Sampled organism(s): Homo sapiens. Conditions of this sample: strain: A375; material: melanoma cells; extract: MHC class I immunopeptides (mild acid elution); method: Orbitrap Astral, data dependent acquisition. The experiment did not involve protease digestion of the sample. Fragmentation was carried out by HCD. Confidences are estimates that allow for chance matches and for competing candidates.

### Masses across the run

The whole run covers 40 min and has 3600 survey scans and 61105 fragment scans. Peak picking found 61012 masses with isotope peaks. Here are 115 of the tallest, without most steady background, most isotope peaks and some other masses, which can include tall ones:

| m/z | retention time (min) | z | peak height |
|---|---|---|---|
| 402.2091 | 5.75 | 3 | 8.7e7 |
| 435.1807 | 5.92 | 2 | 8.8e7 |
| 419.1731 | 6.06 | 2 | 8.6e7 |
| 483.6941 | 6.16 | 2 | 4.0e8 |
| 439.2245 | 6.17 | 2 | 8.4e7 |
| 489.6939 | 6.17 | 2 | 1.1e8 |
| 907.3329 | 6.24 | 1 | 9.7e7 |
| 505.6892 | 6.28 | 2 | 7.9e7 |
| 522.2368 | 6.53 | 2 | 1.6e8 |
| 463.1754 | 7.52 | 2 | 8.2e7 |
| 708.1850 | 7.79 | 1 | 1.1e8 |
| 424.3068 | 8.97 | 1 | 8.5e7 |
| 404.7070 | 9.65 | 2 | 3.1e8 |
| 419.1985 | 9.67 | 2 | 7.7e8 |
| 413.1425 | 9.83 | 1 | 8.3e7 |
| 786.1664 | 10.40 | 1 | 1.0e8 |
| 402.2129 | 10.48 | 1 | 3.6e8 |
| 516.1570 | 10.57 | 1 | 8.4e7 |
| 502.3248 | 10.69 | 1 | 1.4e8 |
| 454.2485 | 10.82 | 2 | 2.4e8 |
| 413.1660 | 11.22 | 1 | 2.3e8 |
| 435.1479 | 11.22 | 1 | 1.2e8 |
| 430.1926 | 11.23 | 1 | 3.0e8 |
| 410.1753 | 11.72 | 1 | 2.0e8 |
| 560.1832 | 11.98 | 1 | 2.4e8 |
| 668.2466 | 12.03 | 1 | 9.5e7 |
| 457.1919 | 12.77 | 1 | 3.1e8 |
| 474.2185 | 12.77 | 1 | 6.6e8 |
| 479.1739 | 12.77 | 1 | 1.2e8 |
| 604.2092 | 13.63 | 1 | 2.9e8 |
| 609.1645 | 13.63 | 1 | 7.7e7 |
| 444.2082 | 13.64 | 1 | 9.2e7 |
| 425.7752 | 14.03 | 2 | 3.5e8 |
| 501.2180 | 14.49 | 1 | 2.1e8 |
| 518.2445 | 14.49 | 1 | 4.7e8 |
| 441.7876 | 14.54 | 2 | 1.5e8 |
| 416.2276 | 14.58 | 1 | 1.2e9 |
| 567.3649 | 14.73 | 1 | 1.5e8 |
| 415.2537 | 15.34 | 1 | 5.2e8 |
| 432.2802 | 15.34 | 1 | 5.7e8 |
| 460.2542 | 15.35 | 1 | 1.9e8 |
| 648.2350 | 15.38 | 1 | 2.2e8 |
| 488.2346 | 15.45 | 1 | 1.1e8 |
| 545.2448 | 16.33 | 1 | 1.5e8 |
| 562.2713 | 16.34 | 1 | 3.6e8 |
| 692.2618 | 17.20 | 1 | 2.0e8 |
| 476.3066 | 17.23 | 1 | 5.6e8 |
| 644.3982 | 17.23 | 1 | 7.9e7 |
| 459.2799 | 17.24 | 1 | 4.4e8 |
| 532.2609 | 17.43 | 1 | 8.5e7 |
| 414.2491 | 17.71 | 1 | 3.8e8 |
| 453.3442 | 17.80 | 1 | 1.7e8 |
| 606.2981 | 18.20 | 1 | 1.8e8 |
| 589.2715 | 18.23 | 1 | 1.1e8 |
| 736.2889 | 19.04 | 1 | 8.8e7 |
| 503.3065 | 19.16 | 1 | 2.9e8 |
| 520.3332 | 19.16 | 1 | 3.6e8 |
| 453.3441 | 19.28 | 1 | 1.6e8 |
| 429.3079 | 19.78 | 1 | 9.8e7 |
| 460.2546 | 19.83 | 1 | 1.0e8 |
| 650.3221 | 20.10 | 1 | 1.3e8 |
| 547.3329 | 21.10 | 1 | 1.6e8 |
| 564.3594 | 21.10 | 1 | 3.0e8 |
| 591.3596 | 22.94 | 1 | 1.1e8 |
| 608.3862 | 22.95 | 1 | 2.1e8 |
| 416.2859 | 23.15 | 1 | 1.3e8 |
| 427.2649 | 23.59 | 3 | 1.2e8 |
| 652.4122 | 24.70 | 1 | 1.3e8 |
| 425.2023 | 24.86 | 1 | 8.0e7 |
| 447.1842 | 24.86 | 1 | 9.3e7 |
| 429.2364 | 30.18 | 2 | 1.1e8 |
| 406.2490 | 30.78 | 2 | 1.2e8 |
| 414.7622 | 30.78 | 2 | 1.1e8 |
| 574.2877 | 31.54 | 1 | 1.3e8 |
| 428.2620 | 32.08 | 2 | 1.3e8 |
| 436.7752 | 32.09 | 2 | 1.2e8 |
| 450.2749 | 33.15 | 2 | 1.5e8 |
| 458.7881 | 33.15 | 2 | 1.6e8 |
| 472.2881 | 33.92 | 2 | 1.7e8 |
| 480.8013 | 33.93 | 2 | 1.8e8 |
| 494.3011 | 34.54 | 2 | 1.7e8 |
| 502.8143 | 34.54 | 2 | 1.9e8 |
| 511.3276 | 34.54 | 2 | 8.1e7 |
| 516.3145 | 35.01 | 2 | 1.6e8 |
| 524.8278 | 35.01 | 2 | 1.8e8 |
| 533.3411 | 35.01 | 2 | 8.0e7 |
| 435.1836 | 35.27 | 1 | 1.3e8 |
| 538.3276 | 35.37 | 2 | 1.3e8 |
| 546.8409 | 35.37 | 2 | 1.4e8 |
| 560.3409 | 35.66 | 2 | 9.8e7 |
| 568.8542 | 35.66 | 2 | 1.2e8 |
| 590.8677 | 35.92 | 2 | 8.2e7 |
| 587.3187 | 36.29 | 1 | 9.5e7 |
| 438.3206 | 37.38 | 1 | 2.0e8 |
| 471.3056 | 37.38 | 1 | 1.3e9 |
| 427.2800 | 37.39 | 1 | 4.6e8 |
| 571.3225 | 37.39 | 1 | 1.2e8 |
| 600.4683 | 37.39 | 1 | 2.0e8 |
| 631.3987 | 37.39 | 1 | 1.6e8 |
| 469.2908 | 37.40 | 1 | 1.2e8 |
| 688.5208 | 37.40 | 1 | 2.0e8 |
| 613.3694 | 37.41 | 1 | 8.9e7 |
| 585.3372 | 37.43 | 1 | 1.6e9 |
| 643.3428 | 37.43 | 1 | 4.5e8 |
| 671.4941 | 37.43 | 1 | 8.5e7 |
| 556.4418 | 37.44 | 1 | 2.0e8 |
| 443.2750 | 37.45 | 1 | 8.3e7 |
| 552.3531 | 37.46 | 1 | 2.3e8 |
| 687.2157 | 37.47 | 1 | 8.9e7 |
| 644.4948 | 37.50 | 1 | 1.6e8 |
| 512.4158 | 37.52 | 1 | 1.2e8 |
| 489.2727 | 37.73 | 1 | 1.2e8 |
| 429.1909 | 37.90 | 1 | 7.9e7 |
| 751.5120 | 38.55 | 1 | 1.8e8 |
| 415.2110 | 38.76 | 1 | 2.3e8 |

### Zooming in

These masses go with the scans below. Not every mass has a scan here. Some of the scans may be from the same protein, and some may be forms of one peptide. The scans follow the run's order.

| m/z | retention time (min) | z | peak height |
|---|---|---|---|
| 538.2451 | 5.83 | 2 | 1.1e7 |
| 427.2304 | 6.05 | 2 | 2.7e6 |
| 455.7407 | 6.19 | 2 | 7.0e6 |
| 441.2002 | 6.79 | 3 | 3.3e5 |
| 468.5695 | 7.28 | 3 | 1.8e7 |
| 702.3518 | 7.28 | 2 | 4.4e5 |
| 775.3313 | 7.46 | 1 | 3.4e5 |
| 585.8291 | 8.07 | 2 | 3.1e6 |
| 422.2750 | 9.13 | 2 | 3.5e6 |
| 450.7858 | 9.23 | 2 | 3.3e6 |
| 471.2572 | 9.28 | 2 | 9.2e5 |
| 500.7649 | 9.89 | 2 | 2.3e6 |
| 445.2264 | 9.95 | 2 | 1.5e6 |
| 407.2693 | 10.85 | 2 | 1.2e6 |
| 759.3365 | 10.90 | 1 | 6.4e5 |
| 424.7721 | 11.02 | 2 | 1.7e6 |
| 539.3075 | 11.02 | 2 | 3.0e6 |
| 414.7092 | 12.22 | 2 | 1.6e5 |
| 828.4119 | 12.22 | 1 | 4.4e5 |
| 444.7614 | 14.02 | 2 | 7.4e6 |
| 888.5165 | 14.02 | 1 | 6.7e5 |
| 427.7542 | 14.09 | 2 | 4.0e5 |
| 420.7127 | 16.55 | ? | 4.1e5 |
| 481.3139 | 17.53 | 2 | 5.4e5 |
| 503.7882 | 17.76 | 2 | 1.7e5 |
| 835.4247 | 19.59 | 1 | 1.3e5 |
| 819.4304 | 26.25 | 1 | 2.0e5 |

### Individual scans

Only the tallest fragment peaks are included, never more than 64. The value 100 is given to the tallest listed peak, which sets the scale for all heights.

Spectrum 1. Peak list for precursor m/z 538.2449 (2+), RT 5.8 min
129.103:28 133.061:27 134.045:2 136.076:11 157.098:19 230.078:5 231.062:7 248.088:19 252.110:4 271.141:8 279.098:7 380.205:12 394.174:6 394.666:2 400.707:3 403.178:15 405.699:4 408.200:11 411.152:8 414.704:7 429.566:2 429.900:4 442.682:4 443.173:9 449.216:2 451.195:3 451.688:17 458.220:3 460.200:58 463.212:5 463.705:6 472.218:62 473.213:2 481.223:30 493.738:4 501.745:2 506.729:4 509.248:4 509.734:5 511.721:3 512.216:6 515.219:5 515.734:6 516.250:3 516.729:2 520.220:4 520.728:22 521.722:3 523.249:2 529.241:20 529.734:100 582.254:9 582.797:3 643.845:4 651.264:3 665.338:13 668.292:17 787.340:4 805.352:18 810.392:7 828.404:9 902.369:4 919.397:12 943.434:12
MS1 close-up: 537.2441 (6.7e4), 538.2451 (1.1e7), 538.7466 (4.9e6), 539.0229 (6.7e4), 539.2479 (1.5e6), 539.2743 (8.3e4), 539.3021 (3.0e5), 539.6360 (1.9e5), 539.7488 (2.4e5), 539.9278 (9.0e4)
Candidate: GVNHEKYDN
Confidence: high
From: Glyceraldehyde-3-phosphate dehydrogenase (GAPDH, P04406)
Assignments: 129.103 [a2]; 133.061 [y1]; 136.076 [imm Y]; 157.098 [b2]; 230.078 [y2-18]; 231.062 [y2-17]; 248.088 [y2]; 252.110 [internal NH]; 271.141 [b3]; 279.098 [internal YD]; 380.205 [a4]; 394.174 [y6-18^2]; 394.666 [y6-17^2]; 403.178 [y6^2]; 405.699 [b7-18^2]; 408.200 [b4]; 411.152 [y3]; 414.704 [b7^2]; 451.195 [y7-18^2]; 451.688 [y7-17^2]; 460.200 [y7^2]; 463.212 [b8-18^2]; 463.705 [b8-17^2]; 472.218 [b8^2]; 509.248 [internal NHEK]; 509.734 [y8^2]; 520.220 [b5-17]; 529.241 [precursor-18^2]; 529.734 [precursor-17^2]; 651.264 [y5-17]; 665.338 [b6]; 668.292 [y5]; 787.340 [y6-18]; 805.352 [y6]; 810.392 [b7-18]; 828.404 [b7]; 902.369 [y7-17]; 919.397 [y7]; 943.434 [b8]

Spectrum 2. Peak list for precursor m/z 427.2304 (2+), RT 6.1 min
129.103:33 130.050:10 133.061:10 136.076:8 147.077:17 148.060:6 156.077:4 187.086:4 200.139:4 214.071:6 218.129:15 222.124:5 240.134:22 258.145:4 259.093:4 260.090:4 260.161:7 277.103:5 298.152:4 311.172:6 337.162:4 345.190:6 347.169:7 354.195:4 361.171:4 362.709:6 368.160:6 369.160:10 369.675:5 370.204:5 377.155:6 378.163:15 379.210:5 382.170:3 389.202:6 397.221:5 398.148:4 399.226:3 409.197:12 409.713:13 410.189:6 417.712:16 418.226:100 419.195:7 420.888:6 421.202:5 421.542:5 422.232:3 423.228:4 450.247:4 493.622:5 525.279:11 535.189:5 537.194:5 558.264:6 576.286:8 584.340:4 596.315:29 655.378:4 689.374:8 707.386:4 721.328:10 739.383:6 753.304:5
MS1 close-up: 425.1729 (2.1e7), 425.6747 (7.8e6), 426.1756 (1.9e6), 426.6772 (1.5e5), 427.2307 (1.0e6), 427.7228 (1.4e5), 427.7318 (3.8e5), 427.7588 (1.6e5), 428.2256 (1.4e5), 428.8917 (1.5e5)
Candidate: EKAGAHLQ
Confidence: high
From: Glyceraldehyde-3-phosphate dehydrogenase (GAPDH, P04406)
Assignments: 130.050 [y1-17]; 147.077 [y1]; 200.139 [internal KA]; 240.134 [b2-18]; 258.145 [b2]; 260.161 [y2]; 311.172 [b3-18]; 337.162 [internal AGAH]; 345.190 [b7-18^2]; 354.195 [b7^2]; 362.709 [y7^2]; 379.210 [y3-18]; 397.221 [y3]; 418.226 [precursor-18^2]; 450.247 [y4-18]; 525.279 [y5]; 576.286 [b6-18]; 596.315 [y6]; 689.374 [b7-18]; 707.386 [b7]

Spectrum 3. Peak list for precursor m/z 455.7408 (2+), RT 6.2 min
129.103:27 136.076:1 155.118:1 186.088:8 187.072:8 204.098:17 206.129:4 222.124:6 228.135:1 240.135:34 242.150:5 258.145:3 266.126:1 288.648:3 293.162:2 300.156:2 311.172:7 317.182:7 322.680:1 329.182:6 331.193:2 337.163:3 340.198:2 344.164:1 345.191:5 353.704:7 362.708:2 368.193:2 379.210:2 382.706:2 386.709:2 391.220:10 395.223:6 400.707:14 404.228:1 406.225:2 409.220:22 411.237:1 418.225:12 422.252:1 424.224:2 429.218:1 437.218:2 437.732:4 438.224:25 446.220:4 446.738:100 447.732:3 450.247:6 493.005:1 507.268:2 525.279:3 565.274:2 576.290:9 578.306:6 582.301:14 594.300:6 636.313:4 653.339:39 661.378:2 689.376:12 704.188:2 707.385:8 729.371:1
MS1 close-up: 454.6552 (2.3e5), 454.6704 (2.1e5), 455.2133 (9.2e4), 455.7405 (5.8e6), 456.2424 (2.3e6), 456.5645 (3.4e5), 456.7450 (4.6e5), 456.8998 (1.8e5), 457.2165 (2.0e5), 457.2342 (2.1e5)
Compared with scan 2, the neutral mass is about 57.02 Da heavier. Shared peaks include that scan's b2 and b7. Shifted by that mass, divided by the ion's charge: scan 2's y1 to 204.098 (y2 here), y2 to 317.182 (y3 here), y5 to 582.301 (y6 here), y6 to 653.339 (y7 here), y7^2 to 391.220 (y8^2 here).
Candidate: EKAGAHLQG
Confidence: high
From: Glyceraldehyde-3-phosphate dehydrogenase (GAPDH, P04406)
Assignments: 186.088 [y2-18]; 187.072 [y2-17]; 204.098 [y2]; 240.135 [b2-18]; 242.150 [internal LQ]; 258.145 [b2]; 266.126 [internal GAH]; 288.648 [b6-18^2]; 300.156 [y3-17]; 311.172 [b3-18]; 317.182 [y3]; 329.182 [b3]; 337.163 [internal AGAH]; 345.191 [b7-18^2]; 368.193 [b4-18]; 379.210 [internal HLQ]; 382.706 [y8-17^2]; 391.220 [y8^2]; 409.220 [b8-18^2]; 418.225 [b8^2]; 437.218 [y4-17]; 446.738 [precursor-18^2]; 450.247 [internal AHLQ]; 525.279 [y5]; 565.274 [y6-17]; 576.290 [b6-18]; 582.301 [y6]; 594.300 [b6]; 636.313 [y7-17]; 653.339 [y7]; 689.376 [b7-18]; 707.385 [b7]

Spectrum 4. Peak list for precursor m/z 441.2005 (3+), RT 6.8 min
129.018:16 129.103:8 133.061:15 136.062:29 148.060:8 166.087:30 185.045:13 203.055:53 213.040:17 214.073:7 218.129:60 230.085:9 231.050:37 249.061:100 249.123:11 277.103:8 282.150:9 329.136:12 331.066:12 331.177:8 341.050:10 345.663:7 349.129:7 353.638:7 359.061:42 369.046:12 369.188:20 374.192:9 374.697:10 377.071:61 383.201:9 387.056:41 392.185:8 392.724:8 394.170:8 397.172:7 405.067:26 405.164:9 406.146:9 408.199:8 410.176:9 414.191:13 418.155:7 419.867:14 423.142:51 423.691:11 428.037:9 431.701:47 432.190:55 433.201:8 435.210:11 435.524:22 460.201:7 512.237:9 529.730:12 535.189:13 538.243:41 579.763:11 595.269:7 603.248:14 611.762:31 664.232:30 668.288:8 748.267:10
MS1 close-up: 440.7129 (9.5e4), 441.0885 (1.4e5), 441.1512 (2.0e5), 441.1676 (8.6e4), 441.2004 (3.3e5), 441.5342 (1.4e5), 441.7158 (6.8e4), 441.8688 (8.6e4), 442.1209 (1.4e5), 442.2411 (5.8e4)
Relative to scan 1, this peptide measures about 246.10 Da heavier. The peaks in common include that scan's y1, y5 and y7^2. Shifted by that mass, divided by the ion's charge: scan 1's b8^2 to 595.269 (b10^2 here).
Candidate: VM[Oxidation]GVNHEKYDN
Confidence: high
From: Glyceraldehyde-3-phosphate dehydrogenase (GAPDH, P04406)
Assignments: 133.061 [y1]; 394.170 [y6-18^2]; 419.867 [precursor-64^3]; 435.524 [precursor-17^3]; 460.201 [y7^2]; 529.730 [y9-17^2]; 538.243 [y9^2]; 579.763 [y10-64^2]; 595.269 [b10^2]; 603.248 [y10-17^2]; 611.762 [y10^2]; 668.288 [y5]

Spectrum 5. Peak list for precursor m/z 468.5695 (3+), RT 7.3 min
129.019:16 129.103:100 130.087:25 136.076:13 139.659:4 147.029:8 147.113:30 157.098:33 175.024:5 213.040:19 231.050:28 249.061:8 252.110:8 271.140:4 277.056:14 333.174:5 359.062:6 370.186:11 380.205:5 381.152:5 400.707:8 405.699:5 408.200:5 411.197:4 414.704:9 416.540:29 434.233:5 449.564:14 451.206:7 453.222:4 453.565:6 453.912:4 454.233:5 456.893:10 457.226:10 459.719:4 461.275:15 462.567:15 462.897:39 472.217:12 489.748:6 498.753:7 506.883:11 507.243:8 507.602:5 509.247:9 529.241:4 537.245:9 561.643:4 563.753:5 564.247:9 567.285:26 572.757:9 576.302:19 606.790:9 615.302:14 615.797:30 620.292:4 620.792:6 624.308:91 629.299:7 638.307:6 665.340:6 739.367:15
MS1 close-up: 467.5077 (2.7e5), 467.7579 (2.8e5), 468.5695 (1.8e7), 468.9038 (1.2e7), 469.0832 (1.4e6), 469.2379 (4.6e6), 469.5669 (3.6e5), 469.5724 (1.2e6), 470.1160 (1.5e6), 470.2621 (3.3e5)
Compared with scan 1, this peptide measures about 328.21 Da heavier. Recurring here: that scan's b2, b3, b4, b6, b7^2 and b8^2. Shifted by that mass, divided by the ion's charge: that scan's y1 to 461.275 (y4 here), y2 to 576.302 (y5 here), y3 to 739.367 (y6 here), y6^2 to 567.285 (y9^2 here), y7^2 to 624.308 (y10^2 here).
Candidate: GVNHEKYDNSLK
Confidence: high
From: Glyceraldehyde-3-phosphate dehydrogenase (GAPDH, P04406)
Assignments: 129.103 [a2]; 130.087 [y1-17]; 136.076 [imm Y]; 147.113 [y1]; 157.098 [b2]; 252.110 [internal NH]; 271.140 [b3]; 333.174 [b6^2]; 370.186 [y6^2]; 380.205 [a4]; 381.152 [internal NHE]; 405.699 [b7-18^2]; 408.200 [b4]; 414.704 [b7^2]; 416.540 [y10^3]; 434.233 [y7^2]; 449.564 [y11^3]; 461.275 [y4]; 462.567 [precursor-18^3]; 462.897 [precursor-17^3]; 472.217 [b8^2]; 489.748 [y8-18^2]; 498.753 [y8^2]; 509.247 [a5]; 529.241 [b9^2]; 537.245 [b5]; 563.753 [b10-18^2]; 564.247 [b10-17^2]; 567.285 [y9^2]; 572.757 [b10^2]; 576.302 [y5]; 615.302 [y10-18^2]; 615.797 [y10-17^2]; 620.292 [b11-18^2]; 620.792 [b11-17^2]; 624.308 [y10^2]; 629.299 [b11^2]; 665.340 [b6]; 739.367 [y6]

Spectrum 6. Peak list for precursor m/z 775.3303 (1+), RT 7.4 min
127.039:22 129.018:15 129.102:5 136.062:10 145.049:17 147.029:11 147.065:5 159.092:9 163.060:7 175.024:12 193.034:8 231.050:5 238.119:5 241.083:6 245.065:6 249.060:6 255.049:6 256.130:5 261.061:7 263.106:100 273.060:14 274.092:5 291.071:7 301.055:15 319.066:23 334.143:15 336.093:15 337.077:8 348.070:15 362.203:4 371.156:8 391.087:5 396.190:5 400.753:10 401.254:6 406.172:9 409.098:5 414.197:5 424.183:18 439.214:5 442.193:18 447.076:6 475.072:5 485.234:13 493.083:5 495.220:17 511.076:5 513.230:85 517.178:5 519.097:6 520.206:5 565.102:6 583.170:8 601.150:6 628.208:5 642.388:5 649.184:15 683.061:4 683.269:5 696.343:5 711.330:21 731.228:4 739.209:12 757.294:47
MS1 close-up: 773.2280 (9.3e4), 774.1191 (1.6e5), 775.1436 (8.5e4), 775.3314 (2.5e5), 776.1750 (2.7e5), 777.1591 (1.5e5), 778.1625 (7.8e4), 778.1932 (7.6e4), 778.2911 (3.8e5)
Candidate: APSADAPM[Oxidation]
Confidence: fairly high
From: Glyceraldehyde-3-phosphate dehydrogenase (GAPDH, P04406)
Assignments: 256.130 [b3]; 263.106 [y2]; 334.143 [y3]; 371.156 [internal PSAD]; 414.197 [a5]; 424.183 [b5-18]; 442.193 [b5]; 485.234 [a6]; 495.220 [b6-18]; 513.230 [b6]; 520.206 [y5]; 711.330 [precursor-64]

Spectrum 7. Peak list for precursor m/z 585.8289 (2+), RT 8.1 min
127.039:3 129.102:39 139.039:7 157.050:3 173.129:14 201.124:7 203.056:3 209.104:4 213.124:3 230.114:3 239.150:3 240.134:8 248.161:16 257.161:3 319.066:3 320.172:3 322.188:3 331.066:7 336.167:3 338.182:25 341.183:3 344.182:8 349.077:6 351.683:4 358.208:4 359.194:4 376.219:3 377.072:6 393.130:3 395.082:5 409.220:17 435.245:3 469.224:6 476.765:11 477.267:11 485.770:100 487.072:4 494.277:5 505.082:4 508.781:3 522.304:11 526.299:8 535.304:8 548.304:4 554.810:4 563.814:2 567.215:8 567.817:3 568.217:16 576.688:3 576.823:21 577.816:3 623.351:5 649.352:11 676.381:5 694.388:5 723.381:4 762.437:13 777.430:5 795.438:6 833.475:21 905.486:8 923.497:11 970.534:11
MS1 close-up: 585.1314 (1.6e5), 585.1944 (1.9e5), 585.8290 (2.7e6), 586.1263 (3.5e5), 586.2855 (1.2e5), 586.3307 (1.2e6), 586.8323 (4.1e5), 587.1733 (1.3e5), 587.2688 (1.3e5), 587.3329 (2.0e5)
Candidate: TVHAITATQKT
Confidence: high
From: Glyceraldehyde-3-phosphate dehydrogenase (GAPDH, P04406)
Assignments: 173.129 [a2]; 201.124 [b2]; 209.104 [internal HA]; 230.114 [internal TQ]; 248.161 [y2]; 257.161 [internal QK]; 320.172 [b3-18]; 322.188 [internal HAI]; 338.182 [b3]; 358.208 [y3-18]; 359.194 [y3-17]; 376.219 [y3]; 409.220 [b4]; 476.765 [y9-18^2]; 477.267 [y4]; 485.770 [y9^2]; 522.304 [b5]; 526.299 [b10^2]; 535.304 [y10^2]; 548.304 [y5]; 576.823 [precursor-18^2]; 623.351 [b6]; 649.352 [y6]; 676.381 [b7-18]; 694.388 [b7]; 762.437 [y7]; 777.430 [b8-18]; 795.438 [b8]; 833.475 [y8]; 905.486 [b9-18]; 923.497 [b9]; 970.534 [y9]

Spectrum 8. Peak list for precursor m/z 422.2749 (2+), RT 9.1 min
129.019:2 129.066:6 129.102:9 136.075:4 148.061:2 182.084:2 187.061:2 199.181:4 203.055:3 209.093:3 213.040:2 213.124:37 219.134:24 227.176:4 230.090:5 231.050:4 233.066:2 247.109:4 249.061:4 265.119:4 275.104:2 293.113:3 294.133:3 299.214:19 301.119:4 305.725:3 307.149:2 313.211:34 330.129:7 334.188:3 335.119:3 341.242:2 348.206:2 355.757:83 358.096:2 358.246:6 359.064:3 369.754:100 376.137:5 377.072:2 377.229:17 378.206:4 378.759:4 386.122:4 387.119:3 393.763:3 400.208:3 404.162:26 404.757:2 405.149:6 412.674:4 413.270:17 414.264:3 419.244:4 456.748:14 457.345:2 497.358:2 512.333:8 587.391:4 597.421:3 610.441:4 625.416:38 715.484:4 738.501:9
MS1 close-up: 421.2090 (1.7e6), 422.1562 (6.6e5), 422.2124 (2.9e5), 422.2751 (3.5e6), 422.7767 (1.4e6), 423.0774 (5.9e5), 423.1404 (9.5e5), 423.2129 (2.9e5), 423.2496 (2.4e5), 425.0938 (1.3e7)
Candidate: GAKRVIIS
Confidence: high
From: Glyceraldehyde-3-phosphate dehydrogenase (GAPDH, P04406)
Assignments: 129.066 [b2]; 199.181 [internal II-28]; 219.134 [y2]; 227.176 [internal II]; 313.211 [b6^2]; 358.246 [y6^2]; 369.754 [b7^2]; 393.763 [y7^2]; 413.270 [y4-18]; 497.358 [internal KRVI]; 512.333 [b5]; 587.391 [y5]; 597.421 [a6]; 625.416 [b6]; 715.484 [y6]; 738.501 [b7]

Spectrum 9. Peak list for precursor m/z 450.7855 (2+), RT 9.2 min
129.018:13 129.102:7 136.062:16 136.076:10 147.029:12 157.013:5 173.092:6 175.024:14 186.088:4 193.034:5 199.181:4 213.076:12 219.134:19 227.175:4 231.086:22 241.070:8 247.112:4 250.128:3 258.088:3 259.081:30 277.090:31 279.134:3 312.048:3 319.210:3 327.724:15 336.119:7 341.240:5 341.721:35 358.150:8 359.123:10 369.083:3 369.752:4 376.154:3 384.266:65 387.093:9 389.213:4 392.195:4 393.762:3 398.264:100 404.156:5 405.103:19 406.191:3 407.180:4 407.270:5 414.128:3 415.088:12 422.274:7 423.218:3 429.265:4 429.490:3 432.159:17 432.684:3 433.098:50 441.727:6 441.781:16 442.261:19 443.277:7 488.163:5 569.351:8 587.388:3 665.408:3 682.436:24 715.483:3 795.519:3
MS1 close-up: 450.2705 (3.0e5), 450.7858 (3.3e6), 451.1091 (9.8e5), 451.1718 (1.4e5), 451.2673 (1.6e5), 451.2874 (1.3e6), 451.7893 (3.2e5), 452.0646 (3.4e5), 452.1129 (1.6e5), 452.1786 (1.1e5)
Relative to scan 8, the neutral mass is about 57.02 Da heavier. Recurring here: that scan's y2, y5, y6 and y7^2. Moved by the same mass, divided by the ion's charge: that scan's b2 to 186.088 (b3 here), b5 to 569.351 (b6 here), b6 to 682.436 (b7 here), b6^2 to 341.721 (b7^2 here), b7 to 795.519 (b8 here).
Candidate: GGAKRVIIS
Confidence: high
From: Glyceraldehyde-3-phosphate dehydrogenase (GAPDH, P04406)
Assignments: 186.088 [b3]; 219.134 [y2]; 341.721 [b7^2]; 384.266 [internal KRV]; 393.762 [y7^2]; 398.264 [b8^2]; 422.274 [y8^2]; 441.781 [precursor-18^2]; 569.351 [b6]; 587.388 [y5]; 665.408 [b7-17]; 682.436 [b7]; 715.483 [y6]; 795.519 [b8]

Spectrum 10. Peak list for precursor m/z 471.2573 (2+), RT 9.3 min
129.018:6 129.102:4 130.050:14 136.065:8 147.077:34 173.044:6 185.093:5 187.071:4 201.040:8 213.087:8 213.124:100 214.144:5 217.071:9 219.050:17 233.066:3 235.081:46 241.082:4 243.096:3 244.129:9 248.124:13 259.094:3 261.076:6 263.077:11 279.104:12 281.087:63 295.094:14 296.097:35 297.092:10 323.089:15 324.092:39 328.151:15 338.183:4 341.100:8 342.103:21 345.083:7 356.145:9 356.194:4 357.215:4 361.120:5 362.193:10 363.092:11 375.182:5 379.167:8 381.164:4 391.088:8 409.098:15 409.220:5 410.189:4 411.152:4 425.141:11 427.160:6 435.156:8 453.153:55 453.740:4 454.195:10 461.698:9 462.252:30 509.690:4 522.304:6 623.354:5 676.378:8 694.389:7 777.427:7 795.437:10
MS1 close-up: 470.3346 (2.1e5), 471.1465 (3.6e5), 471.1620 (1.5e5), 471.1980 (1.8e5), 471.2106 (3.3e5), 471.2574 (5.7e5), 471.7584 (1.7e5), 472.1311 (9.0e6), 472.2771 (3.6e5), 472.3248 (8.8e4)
Compared with scan 7, the neutral mass is about 229.14 Da lighter. Recurring here: scan 7's b3, b4, b5, b6, b7 and b8. Moved by the same mass: that scan's y3 to 147.077 (y1 here), y4 to 248.124 (y2 here).
Candidate: TVHAITATQ
Confidence: high
From: Glyceraldehyde-3-phosphate dehydrogenase (GAPDH, P04406)
Assignments: 130.050 [y1-17]; 147.077 [y1]; 248.124 [y2]; 338.183 [b3]; 362.193 [y7-18^2]; 409.220 [b4]; 462.252 [precursor-18^2]; 522.304 [b5]; 623.354 [b6]; 676.378 [b7-18]; 694.389 [b7]; 777.427 [b8-18]; 795.437 [b8]

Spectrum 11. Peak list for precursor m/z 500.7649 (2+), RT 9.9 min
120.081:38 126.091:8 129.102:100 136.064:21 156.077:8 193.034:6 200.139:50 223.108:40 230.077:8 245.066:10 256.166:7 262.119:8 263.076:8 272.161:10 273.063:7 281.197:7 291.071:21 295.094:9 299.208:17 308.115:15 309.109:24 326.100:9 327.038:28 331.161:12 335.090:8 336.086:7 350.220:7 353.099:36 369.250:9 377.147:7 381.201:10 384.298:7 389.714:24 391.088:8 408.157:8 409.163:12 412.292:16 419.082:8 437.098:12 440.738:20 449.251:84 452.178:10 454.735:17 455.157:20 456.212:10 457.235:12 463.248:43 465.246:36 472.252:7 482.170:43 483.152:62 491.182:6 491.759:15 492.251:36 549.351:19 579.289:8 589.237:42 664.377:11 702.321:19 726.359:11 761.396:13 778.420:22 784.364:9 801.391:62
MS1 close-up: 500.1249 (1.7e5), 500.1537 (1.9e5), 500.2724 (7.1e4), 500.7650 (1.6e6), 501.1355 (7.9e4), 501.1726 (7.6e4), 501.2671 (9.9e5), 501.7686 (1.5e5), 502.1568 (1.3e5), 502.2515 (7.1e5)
Candidate: AKVIHDNFG
Confidence: high
From: Glyceraldehyde-3-phosphate dehydrogenase (GAPDH, P04406)
Assignments: 120.081 [imm F]; 200.139 [b2]; 223.108 [y2]; 230.077 [internal DN]; 262.119 [internal NF]; 281.197 [b3-18]; 299.208 [b3]; 350.220 [internal VIH]; 377.147 [internal DNF]; 381.201 [b7-17^2]; 384.298 [a4]; 389.714 [b7^2]; 412.292 [b4]; 452.178 [y4]; 454.735 [b8-17^2]; 463.248 [b8^2]; 465.246 [y8^2]; 491.759 [precursor-18^2]; 492.251 [precursor-17^2]; 549.351 [b5]; 589.237 [y5]; 664.377 [b6]; 702.321 [y6]; 761.396 [b7-17]; 778.420 [b7]; 784.364 [y7-17]; 801.391 [y7]

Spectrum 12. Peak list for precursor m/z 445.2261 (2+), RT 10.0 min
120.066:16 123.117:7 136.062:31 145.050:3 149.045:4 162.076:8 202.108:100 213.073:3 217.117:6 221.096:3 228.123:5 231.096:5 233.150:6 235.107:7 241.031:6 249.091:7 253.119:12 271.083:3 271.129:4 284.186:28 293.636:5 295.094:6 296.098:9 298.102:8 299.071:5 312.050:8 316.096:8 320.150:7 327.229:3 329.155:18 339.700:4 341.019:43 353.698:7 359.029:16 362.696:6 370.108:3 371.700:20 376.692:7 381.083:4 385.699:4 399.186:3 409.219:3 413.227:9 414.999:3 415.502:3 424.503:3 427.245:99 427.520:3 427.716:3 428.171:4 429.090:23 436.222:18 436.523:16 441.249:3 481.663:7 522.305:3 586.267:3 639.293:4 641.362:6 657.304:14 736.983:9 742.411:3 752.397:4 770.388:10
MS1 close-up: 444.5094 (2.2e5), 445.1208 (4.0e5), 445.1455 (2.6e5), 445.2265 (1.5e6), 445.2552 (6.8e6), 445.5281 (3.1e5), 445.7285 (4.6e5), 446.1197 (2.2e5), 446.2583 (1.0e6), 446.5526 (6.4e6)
Candidate: M[Oxidation]TTVHAIT
Confidence: high
From: Glyceraldehyde-3-phosphate dehydrogenase (GAPDH, P04406)
Assignments: 120.066 [y1]; 221.096 [a2]; 233.150 [y2]; 249.091 [b2]; 293.636 [b5^2]; 320.150 [b6-18^2]; 329.155 [b6^2]; 376.692 [b7-18^2]; 385.699 [b7^2]; 409.219 [internal TVHA]; 413.227 [precursor-64^2]; 436.222 [precursor-18^2]; 441.249 [y4]; 522.305 [y5-18]; 586.267 [b5]; 639.293 [b6-18]; 641.362 [y6]; 657.304 [b6]; 742.411 [y7]; 770.388 [b7]

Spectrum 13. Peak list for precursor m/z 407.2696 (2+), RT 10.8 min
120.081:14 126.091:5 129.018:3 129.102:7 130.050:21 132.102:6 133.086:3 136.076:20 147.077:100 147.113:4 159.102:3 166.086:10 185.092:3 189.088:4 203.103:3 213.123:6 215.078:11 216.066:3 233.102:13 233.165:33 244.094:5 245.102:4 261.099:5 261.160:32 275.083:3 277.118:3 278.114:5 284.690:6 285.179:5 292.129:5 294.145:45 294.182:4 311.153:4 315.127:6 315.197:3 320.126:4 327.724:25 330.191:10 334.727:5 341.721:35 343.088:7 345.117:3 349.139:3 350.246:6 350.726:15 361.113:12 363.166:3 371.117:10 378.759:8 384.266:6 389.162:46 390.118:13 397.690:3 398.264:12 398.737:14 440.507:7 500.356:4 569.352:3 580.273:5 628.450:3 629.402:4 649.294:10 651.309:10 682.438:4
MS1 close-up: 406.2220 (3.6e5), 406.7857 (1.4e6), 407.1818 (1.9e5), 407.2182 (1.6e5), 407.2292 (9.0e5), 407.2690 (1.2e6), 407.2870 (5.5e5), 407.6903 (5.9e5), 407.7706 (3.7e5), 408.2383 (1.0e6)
Relative to scan 9, the neutral mass is about 87.03 Da lighter. The peaks in common include scan 9's b6, b7 and b7^2. Moved by the same mass, divided by the ion's charge: that scan's y2 to 132.102 (y1 here), y5 to 500.356 (y4 here), y6 to 628.450 (y5 here), y7^2 to 350.246 (y6^2 here), y8^2 to 378.759 (y7^2 here).
Candidate: GGAKRVII
Confidence: fairly high
From: Glyceraldehyde-3-phosphate dehydrogenase (GAPDH, P04406)
Assignments: 132.102 [y1]; 285.179 [b6^2]; 341.721 [b7^2]; 350.246 [y6^2]; 378.759 [y7^2]; 398.264 [precursor-18^2]; 500.356 [y4]; 569.352 [b6]; 628.450 [y5]; 682.438 [b7]

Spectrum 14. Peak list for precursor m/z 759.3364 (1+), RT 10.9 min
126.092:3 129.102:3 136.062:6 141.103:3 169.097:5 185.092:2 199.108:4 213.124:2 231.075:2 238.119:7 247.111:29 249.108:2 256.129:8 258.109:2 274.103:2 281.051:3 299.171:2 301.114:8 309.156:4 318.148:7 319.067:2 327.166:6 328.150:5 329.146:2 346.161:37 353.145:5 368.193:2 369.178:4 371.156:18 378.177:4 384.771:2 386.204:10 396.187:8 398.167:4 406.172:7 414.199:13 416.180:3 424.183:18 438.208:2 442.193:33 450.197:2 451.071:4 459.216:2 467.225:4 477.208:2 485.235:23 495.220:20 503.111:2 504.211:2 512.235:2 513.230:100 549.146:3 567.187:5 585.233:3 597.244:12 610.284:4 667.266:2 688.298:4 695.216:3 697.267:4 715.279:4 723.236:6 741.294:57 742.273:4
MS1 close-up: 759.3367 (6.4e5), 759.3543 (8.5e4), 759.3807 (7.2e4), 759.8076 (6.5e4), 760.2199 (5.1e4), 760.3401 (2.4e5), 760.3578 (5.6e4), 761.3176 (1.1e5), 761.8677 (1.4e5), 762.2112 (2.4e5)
Relative to scan 6, this peptide measures about 15.99 Da lighter. Shared peaks include scan 6's b3, b5 and b6. Shifted by that mass: scan 6's y2 to 247.111, y3 to 318.148, y5 to 504.211.
Candidate: APSADAPM
Confidence: high
From: Glyceraldehyde-3-phosphate dehydrogenase (GAPDH, P04406)
Assignments: 141.103 [a2]; 169.097 [b2]; 185.092 [internal PS]; 247.111 [y2]; 256.129 [b3]; 258.109 [internal ADA]; 274.103 [internal SAD]; 299.171 [a4]; 309.156 [b4-18]; 318.148 [y3]; 327.166 [b4]; 371.156 [internal PSAD]; 414.199 [a5]; 424.183 [b5-18]; 442.193 [b5]; 485.235 [a6]; 495.220 [b6-18]; 504.211 [y5]; 513.230 [b6]; 610.284 [b7]; 688.298 [y7]

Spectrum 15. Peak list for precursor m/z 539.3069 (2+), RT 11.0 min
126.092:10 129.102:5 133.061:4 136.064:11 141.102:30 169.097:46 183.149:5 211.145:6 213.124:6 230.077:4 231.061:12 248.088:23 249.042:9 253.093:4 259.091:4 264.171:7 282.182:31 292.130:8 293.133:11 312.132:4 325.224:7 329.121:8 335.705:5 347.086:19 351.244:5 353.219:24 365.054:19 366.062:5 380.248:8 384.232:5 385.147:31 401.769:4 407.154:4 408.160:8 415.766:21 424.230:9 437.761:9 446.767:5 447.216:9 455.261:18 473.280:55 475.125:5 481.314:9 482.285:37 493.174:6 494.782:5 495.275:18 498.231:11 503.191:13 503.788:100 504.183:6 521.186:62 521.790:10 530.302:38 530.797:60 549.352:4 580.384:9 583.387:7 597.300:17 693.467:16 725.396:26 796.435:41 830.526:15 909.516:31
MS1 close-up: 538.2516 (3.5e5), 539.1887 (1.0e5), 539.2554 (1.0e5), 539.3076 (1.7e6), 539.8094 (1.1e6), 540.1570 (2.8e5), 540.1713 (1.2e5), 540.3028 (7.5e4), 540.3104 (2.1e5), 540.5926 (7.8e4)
Candidate: APLAKVIHDN
Confidence: high
From: Glyceraldehyde-3-phosphate dehydrogenase (GAPDH, P04406)
Assignments: 133.061 [y1]; 141.102 [a2]; 169.097 [b2]; 183.149 [internal PL-28]; 211.145 [internal PL]; 230.077 [y2-18]; 231.061 [y2-17]; 248.088 [y2]; 253.093 [internal HD]; 264.171 [b3-18]; 282.182 [b3]; 325.224 [a4]; 353.219 [b4]; 385.147 [y3]; 415.766 [b8^2]; 455.261 [y8^2]; 473.280 [b9^2]; 481.314 [b5]; 494.782 [y9-18^2]; 495.275 [y9-17^2]; 498.231 [y4]; 503.788 [y9^2]; 530.302 [precursor-18^2]; 530.797 [precursor-17^2]; 580.384 [b6]; 597.300 [y5]; 693.467 [b7]; 725.396 [y6]; 796.435 [y7]; 830.526 [b8]; 909.516 [y8]

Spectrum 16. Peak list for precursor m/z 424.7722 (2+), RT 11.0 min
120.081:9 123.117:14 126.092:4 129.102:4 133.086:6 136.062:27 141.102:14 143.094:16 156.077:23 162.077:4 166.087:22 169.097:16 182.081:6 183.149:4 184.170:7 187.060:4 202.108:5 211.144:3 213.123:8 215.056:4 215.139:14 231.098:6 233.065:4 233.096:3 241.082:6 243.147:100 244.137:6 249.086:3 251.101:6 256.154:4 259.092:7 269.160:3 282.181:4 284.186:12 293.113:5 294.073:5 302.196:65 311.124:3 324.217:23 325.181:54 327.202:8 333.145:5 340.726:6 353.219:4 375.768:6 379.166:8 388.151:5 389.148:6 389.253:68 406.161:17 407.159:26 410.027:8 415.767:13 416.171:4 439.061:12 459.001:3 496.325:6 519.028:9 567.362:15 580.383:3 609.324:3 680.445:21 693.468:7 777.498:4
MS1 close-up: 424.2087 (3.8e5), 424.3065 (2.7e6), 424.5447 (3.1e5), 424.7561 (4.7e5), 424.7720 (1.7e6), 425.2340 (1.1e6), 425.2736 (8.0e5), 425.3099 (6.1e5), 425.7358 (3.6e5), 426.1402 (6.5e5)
Against scan 15, this peptide measures about 229.07 Da lighter. The peaks in common include scan 15's b2, b3, b4, b6 and b7. Moved by the same mass: that scan's y3 to 156.077 (y1 here), y4 to 269.160 (y2 here), y6 to 496.325 (y4 here), y7 to 567.362 (y5 here), y8 to 680.445 (y6 here).
Candidate: APLAKVIH
Confidence: high
From: Glyceraldehyde-3-phosphate dehydrogenase (GAPDH, P04406) (or a close relative)
Assignments: 141.102 [a2]; 156.077 [y1]; 169.097 [b2]; 269.160 [y2]; 282.181 [b3]; 284.186 [y5^2]; 340.726 [y6^2]; 353.219 [b4]; 389.253 [y7^2]; 415.767 [precursor-18^2]; 496.325 [y4]; 567.362 [y5]; 580.383 [b6]; 680.445 [y6]; 693.468 [b7]; 777.498 [y7]

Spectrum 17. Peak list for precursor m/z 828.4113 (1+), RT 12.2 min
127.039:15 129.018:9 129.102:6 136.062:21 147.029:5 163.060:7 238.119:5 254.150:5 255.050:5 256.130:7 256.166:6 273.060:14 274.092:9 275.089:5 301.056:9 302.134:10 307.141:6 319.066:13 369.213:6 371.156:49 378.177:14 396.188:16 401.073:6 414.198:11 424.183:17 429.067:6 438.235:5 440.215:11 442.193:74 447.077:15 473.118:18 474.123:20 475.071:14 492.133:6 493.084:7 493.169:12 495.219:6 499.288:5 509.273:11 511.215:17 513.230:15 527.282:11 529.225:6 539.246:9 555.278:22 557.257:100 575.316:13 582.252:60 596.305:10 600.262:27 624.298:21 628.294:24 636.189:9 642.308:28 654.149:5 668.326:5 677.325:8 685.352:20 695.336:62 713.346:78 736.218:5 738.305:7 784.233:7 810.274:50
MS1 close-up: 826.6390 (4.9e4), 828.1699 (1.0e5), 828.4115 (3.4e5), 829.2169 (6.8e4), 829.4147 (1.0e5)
Candidate: ISAPSADAP
Confidence: high
From: Glyceraldehyde-3-phosphate dehydrogenase (GAPDH, P04406)
Assignments: 238.119 [internal SAP-18]; 256.130 [internal SAP]; 302.134 [y3]; 369.213 [b4]; 371.156 [internal PSAD]; 438.235 [b5-18]; 442.193 [y5-18]; 499.288 [a6]; 509.273 [b6-18]; 527.282 [b6]; 539.246 [y6-18]; 557.257 [y6]; 624.298 [b7-18]; 628.294 [y7]; 642.308 [b7]; 685.352 [a8]; 695.336 [b8-18]; 713.346 [b8]

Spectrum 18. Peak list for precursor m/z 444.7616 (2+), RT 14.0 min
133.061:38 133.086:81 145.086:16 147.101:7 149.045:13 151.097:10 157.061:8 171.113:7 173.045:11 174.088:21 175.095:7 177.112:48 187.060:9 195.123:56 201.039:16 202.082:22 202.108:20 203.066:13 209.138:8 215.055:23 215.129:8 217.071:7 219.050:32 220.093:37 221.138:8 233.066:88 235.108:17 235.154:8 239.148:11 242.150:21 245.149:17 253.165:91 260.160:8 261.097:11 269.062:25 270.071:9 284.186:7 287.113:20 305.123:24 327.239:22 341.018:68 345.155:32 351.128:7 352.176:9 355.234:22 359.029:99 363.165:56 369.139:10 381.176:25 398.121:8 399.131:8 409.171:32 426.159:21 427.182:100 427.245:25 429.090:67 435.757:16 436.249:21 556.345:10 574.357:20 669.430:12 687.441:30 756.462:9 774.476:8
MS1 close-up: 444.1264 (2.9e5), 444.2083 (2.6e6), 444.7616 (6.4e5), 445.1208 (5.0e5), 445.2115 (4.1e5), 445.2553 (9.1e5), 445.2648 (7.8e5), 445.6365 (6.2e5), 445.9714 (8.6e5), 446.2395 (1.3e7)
Candidate: NSLKIISN
Confidence: high
From: Glyceraldehyde-3-phosphate dehydrogenase (GAPDH, P04406)
Assignments: 133.061 [y1]; 174.088 [a2]; 202.082 [b2]; 203.066 [y2-17]; 220.093 [y2]; 435.757 [precursor-18^2]; 436.249 [precursor-17^2]; 556.345 [b5]; 574.357 [y5]; 669.430 [b6]; 687.441 [y6]; 756.462 [b7]; 774.476 [y7]

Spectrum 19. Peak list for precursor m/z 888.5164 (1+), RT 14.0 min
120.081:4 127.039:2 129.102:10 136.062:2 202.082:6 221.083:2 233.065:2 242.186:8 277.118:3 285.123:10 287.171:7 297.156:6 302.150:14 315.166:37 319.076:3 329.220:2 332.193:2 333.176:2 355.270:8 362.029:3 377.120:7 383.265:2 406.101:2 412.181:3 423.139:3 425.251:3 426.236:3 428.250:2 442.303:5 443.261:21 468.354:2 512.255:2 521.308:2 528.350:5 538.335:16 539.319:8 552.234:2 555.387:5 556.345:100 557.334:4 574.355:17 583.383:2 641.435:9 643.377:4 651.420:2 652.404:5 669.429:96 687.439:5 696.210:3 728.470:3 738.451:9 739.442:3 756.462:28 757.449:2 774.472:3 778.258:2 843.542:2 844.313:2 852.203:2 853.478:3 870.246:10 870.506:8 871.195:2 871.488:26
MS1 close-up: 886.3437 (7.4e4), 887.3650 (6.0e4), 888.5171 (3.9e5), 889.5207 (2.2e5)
The same neutral mass as scan 18, in a different charge state and at about the same time. Recurring here: that scan's b2, b5, b6, b7, y5, y6 and y7.
Candidate: NSLKIISN
Confidence: high
From: Glyceraldehyde-3-phosphate dehydrogenase (GAPDH, P04406)
Assignments: 202.082 [b2]; 242.186 [internal LK]; 287.171 [a3]; 315.166 [b3]; 329.220 [internal SLK]; 333.176 [y3]; 355.270 [internal LKI]; 425.251 [b4-18]; 426.236 [b4-17]; 428.250 [y4-18]; 442.303 [internal SLKI]; 443.261 [b4]; 468.354 [internal LKII]; 528.350 [a5]; 538.335 [b5-18]; 539.319 [b5-17]; 556.345 [b5]; 557.334 [y5-17]; 574.355 [y5]; 641.435 [a6]; 651.420 [b6-18]; 652.404 [b6-17]; 669.429 [b6]; 687.439 [y6]; 728.470 [a7]; 738.451 [b7-18]; 739.442 [b7-18+i]; 756.462 [b7]; 757.449 [y7-17]; 774.472 [y7]; 870.506 [precursor-18]; 871.488 [precursor-17]

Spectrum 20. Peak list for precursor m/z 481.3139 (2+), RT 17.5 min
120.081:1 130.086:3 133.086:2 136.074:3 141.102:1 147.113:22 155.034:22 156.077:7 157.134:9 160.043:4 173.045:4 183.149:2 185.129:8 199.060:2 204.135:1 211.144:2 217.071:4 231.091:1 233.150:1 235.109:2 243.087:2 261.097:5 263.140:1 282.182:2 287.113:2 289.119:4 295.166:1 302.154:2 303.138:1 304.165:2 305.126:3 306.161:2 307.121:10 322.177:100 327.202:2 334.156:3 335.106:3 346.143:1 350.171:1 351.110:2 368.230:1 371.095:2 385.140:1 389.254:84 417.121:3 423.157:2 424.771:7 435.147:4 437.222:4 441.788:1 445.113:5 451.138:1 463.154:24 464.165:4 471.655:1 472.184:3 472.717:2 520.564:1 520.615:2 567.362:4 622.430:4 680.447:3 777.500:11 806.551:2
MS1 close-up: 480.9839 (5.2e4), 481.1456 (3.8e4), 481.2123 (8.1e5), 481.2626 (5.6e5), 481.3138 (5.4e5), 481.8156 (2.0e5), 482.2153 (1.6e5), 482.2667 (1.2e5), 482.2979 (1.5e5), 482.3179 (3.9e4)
Compared with scan 16, this peptide measures about 113.08 Da heavier. Shared peaks include scan 16's y1, y5, y6, y7 and y7^2. Shifted by that mass: that scan's b2 to 282.182 (b3 here), b7 to 806.551 (b8 here).
Candidate: LAPLAKVIH
Confidence: high
From: Glyceraldehyde-3-phosphate dehydrogenase (GAPDH, P04406) (or a close relative)
Assignments: 156.077 [y1]; 157.134 [a2]; 185.129 [b2]; 282.182 [b3]; 368.230 [y3]; 389.254 [y7^2]; 424.771 [y8^2]; 567.362 [y5]; 622.430 [internal PLAKVI]; 680.447 [y6]; 777.500 [y7]; 806.551 [b8]

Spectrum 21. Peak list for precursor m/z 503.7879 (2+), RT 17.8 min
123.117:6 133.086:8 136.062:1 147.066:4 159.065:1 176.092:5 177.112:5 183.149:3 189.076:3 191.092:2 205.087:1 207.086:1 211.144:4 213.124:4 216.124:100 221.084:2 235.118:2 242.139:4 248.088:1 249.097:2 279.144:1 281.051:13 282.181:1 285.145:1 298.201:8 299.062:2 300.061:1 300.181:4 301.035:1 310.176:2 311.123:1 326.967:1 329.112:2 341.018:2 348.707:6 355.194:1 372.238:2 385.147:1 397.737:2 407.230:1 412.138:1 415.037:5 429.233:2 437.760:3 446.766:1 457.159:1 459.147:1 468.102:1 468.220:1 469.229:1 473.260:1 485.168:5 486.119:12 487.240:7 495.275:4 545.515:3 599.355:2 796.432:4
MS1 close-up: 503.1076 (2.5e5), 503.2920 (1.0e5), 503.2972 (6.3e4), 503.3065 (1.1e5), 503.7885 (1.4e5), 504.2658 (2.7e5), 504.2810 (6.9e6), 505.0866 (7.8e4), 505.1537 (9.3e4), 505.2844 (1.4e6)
Relative to scan 15, the neutral mass is about 71.04 Da lighter. Shared peaks include scan 15's y2, y3 and y7. Moved by the same mass, divided by the ion's charge: scan 15's b3 to 211.144 (b2 here), b4 to 282.181 (b3 here), b9^2 to 437.760 (b8^2 here).
Candidate: PLAKVIHDN
Confidence: fairly high
From: Glyceraldehyde-3-phosphate dehydrogenase (GAPDH, P04406)
Assignments: 183.149 [a2]; 211.144 [b2]; 248.088 [y2]; 282.181 [b3]; 385.147 [y3]; 437.760 [b8^2]; 495.275 [precursor-17^2]; 796.432 [y7]

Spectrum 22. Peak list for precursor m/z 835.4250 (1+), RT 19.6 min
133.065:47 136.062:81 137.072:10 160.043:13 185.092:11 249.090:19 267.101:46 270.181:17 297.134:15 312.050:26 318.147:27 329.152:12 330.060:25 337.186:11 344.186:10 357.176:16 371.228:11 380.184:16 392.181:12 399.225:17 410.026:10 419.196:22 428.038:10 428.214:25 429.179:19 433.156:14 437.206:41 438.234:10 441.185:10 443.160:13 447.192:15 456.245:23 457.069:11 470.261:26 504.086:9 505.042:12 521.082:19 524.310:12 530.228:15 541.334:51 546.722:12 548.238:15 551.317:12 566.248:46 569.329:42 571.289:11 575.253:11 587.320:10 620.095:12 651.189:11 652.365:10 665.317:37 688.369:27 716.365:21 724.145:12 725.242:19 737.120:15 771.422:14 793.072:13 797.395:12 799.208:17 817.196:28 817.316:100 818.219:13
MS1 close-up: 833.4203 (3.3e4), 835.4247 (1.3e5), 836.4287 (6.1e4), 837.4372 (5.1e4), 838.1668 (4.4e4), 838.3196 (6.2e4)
Candidate: GIVEGLM[Oxidation]T
Confidence: high
From: Glyceraldehyde-3-phosphate dehydrogenase (GAPDH, P04406) (or a close relative)
Assignments: 249.090 [y2-18]; 267.101 [y2]; 270.181 [b3]; 318.147 [internal GLM[Oxidation]]; 371.228 [a4]; 380.184 [y3]; 399.225 [b4]; 419.196 [y4-18]; 437.206 [y4]; 438.234 [b5-18]; 447.192 [internal EGLM[Oxidation]]; 456.245 [b5]; 541.334 [a6]; 548.238 [y5-18]; 551.317 [b6-18]; 566.248 [y5]; 569.329 [b6]; 652.365 [b7-64]; 665.317 [y6]; 688.369 [a7]; 716.365 [b7]; 771.422 [precursor-64]

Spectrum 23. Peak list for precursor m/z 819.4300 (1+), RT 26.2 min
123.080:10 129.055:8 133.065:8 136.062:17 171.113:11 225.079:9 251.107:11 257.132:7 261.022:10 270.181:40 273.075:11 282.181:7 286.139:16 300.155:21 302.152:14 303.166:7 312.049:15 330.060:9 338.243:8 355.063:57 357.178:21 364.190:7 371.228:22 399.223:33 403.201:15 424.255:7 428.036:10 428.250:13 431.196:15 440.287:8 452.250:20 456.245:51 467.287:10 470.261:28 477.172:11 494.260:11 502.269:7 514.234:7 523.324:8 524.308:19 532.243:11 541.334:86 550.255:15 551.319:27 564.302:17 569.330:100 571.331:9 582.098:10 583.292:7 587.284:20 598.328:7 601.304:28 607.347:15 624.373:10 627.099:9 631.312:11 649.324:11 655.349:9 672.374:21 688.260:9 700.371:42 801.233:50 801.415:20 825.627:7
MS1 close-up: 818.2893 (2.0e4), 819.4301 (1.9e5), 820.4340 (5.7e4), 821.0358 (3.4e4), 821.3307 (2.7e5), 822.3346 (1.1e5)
Relative to scan 22, this peptide measures about 16.00 Da lighter. Shared peaks include scan 22's b3, b4, b5 and b6. Moved by the same mass: scan 22's b7 to 700.371, y2 to 251.107, y3 to 364.190, y5 to 550.255, y6 to 649.324.
Candidate: GIVEGLMT
Confidence: high
From: Glyceraldehyde-3-phosphate dehydrogenase (GAPDH, P04406) (or a close relative)
Assignments: 171.113 [b2]; 251.107 [y2]; 270.181 [b3]; 286.139 [internal VEG]; 300.155 [internal EGL]; 302.152 [internal GLM]; 364.190 [y3]; 371.228 [a4]; 399.223 [b4]; 403.201 [y4-18]; 428.250 [a5]; 431.196 [internal EGLM]; 456.245 [b5]; 532.243 [y5-18]; 541.334 [a6]; 550.255 [y5]; 551.319 [b6-18]; 569.330 [b6]; 631.312 [y6-18]; 649.324 [y6]; 672.374 [a7]; 700.371 [b7]; 801.415 [precursor-18]

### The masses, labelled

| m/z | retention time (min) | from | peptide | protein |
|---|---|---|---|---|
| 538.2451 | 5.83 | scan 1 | GVNHEKYDN | GAPDH |
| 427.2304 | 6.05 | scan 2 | EKAGAHLQ | GAPDH |
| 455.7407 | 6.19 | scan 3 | EKAGAHLQG | GAPDH |
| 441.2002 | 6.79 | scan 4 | VM[Oxidation]GVNHEKYDN | GAPDH |
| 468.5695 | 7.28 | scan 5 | GVNHEKYDNSLK | GAPDH |
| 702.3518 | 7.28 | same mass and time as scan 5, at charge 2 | GVNHEKYDNSLK | GAPDH |
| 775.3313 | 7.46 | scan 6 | APSADAPM[Oxidation] | GAPDH |
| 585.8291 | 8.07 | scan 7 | TVHAITATQKT | GAPDH |
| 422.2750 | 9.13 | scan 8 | GAKRVIIS | GAPDH |
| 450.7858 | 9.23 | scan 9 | GGAKRVIIS | GAPDH |
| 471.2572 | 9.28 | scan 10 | TVHAITATQ | GAPDH |
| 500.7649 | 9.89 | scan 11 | AKVIHDNFG | GAPDH |
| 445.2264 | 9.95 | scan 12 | M[Oxidation]TTVHAIT | GAPDH |
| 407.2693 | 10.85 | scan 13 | GGAKRVII | GAPDH |
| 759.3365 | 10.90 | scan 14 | APSADAPM | GAPDH |
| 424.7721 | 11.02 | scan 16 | APLAKVIH | GAPDH (or a close relative) |
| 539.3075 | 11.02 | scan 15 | APLAKVIHDN | GAPDH |
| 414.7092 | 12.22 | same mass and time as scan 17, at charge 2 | ISAPSADAP | GAPDH |
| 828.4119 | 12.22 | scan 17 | ISAPSADAP | GAPDH |
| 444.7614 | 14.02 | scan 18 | NSLKIISN | GAPDH |
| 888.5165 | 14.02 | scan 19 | NSLKIISN | GAPDH |
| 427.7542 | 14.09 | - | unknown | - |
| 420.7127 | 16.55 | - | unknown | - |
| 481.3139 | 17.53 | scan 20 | LAPLAKVIH | GAPDH (or a close relative) |
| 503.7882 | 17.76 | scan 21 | PLAKVIHDN | GAPDH |
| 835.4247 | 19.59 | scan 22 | GIVEGLM[Oxidation]T | GAPDH (or a close relative) |
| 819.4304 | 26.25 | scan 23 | GIVEGLMT | GAPDH (or a close relative) |

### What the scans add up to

- Scans 1, 2, 3, 4, 5, 6, 7, 8, 9, 10, 11, 12, 13, 14, 15, 16, 17, 18, 19, 20, 21, 22 and 23: 20 peptides of Glyceraldehyde-3-phosphate dehydrogenase (GAPDH, P04406). These scans cover residues 106-130, 132-149 and 157-187 of its 335 residues. 3 of the peptides could also come from a close relative.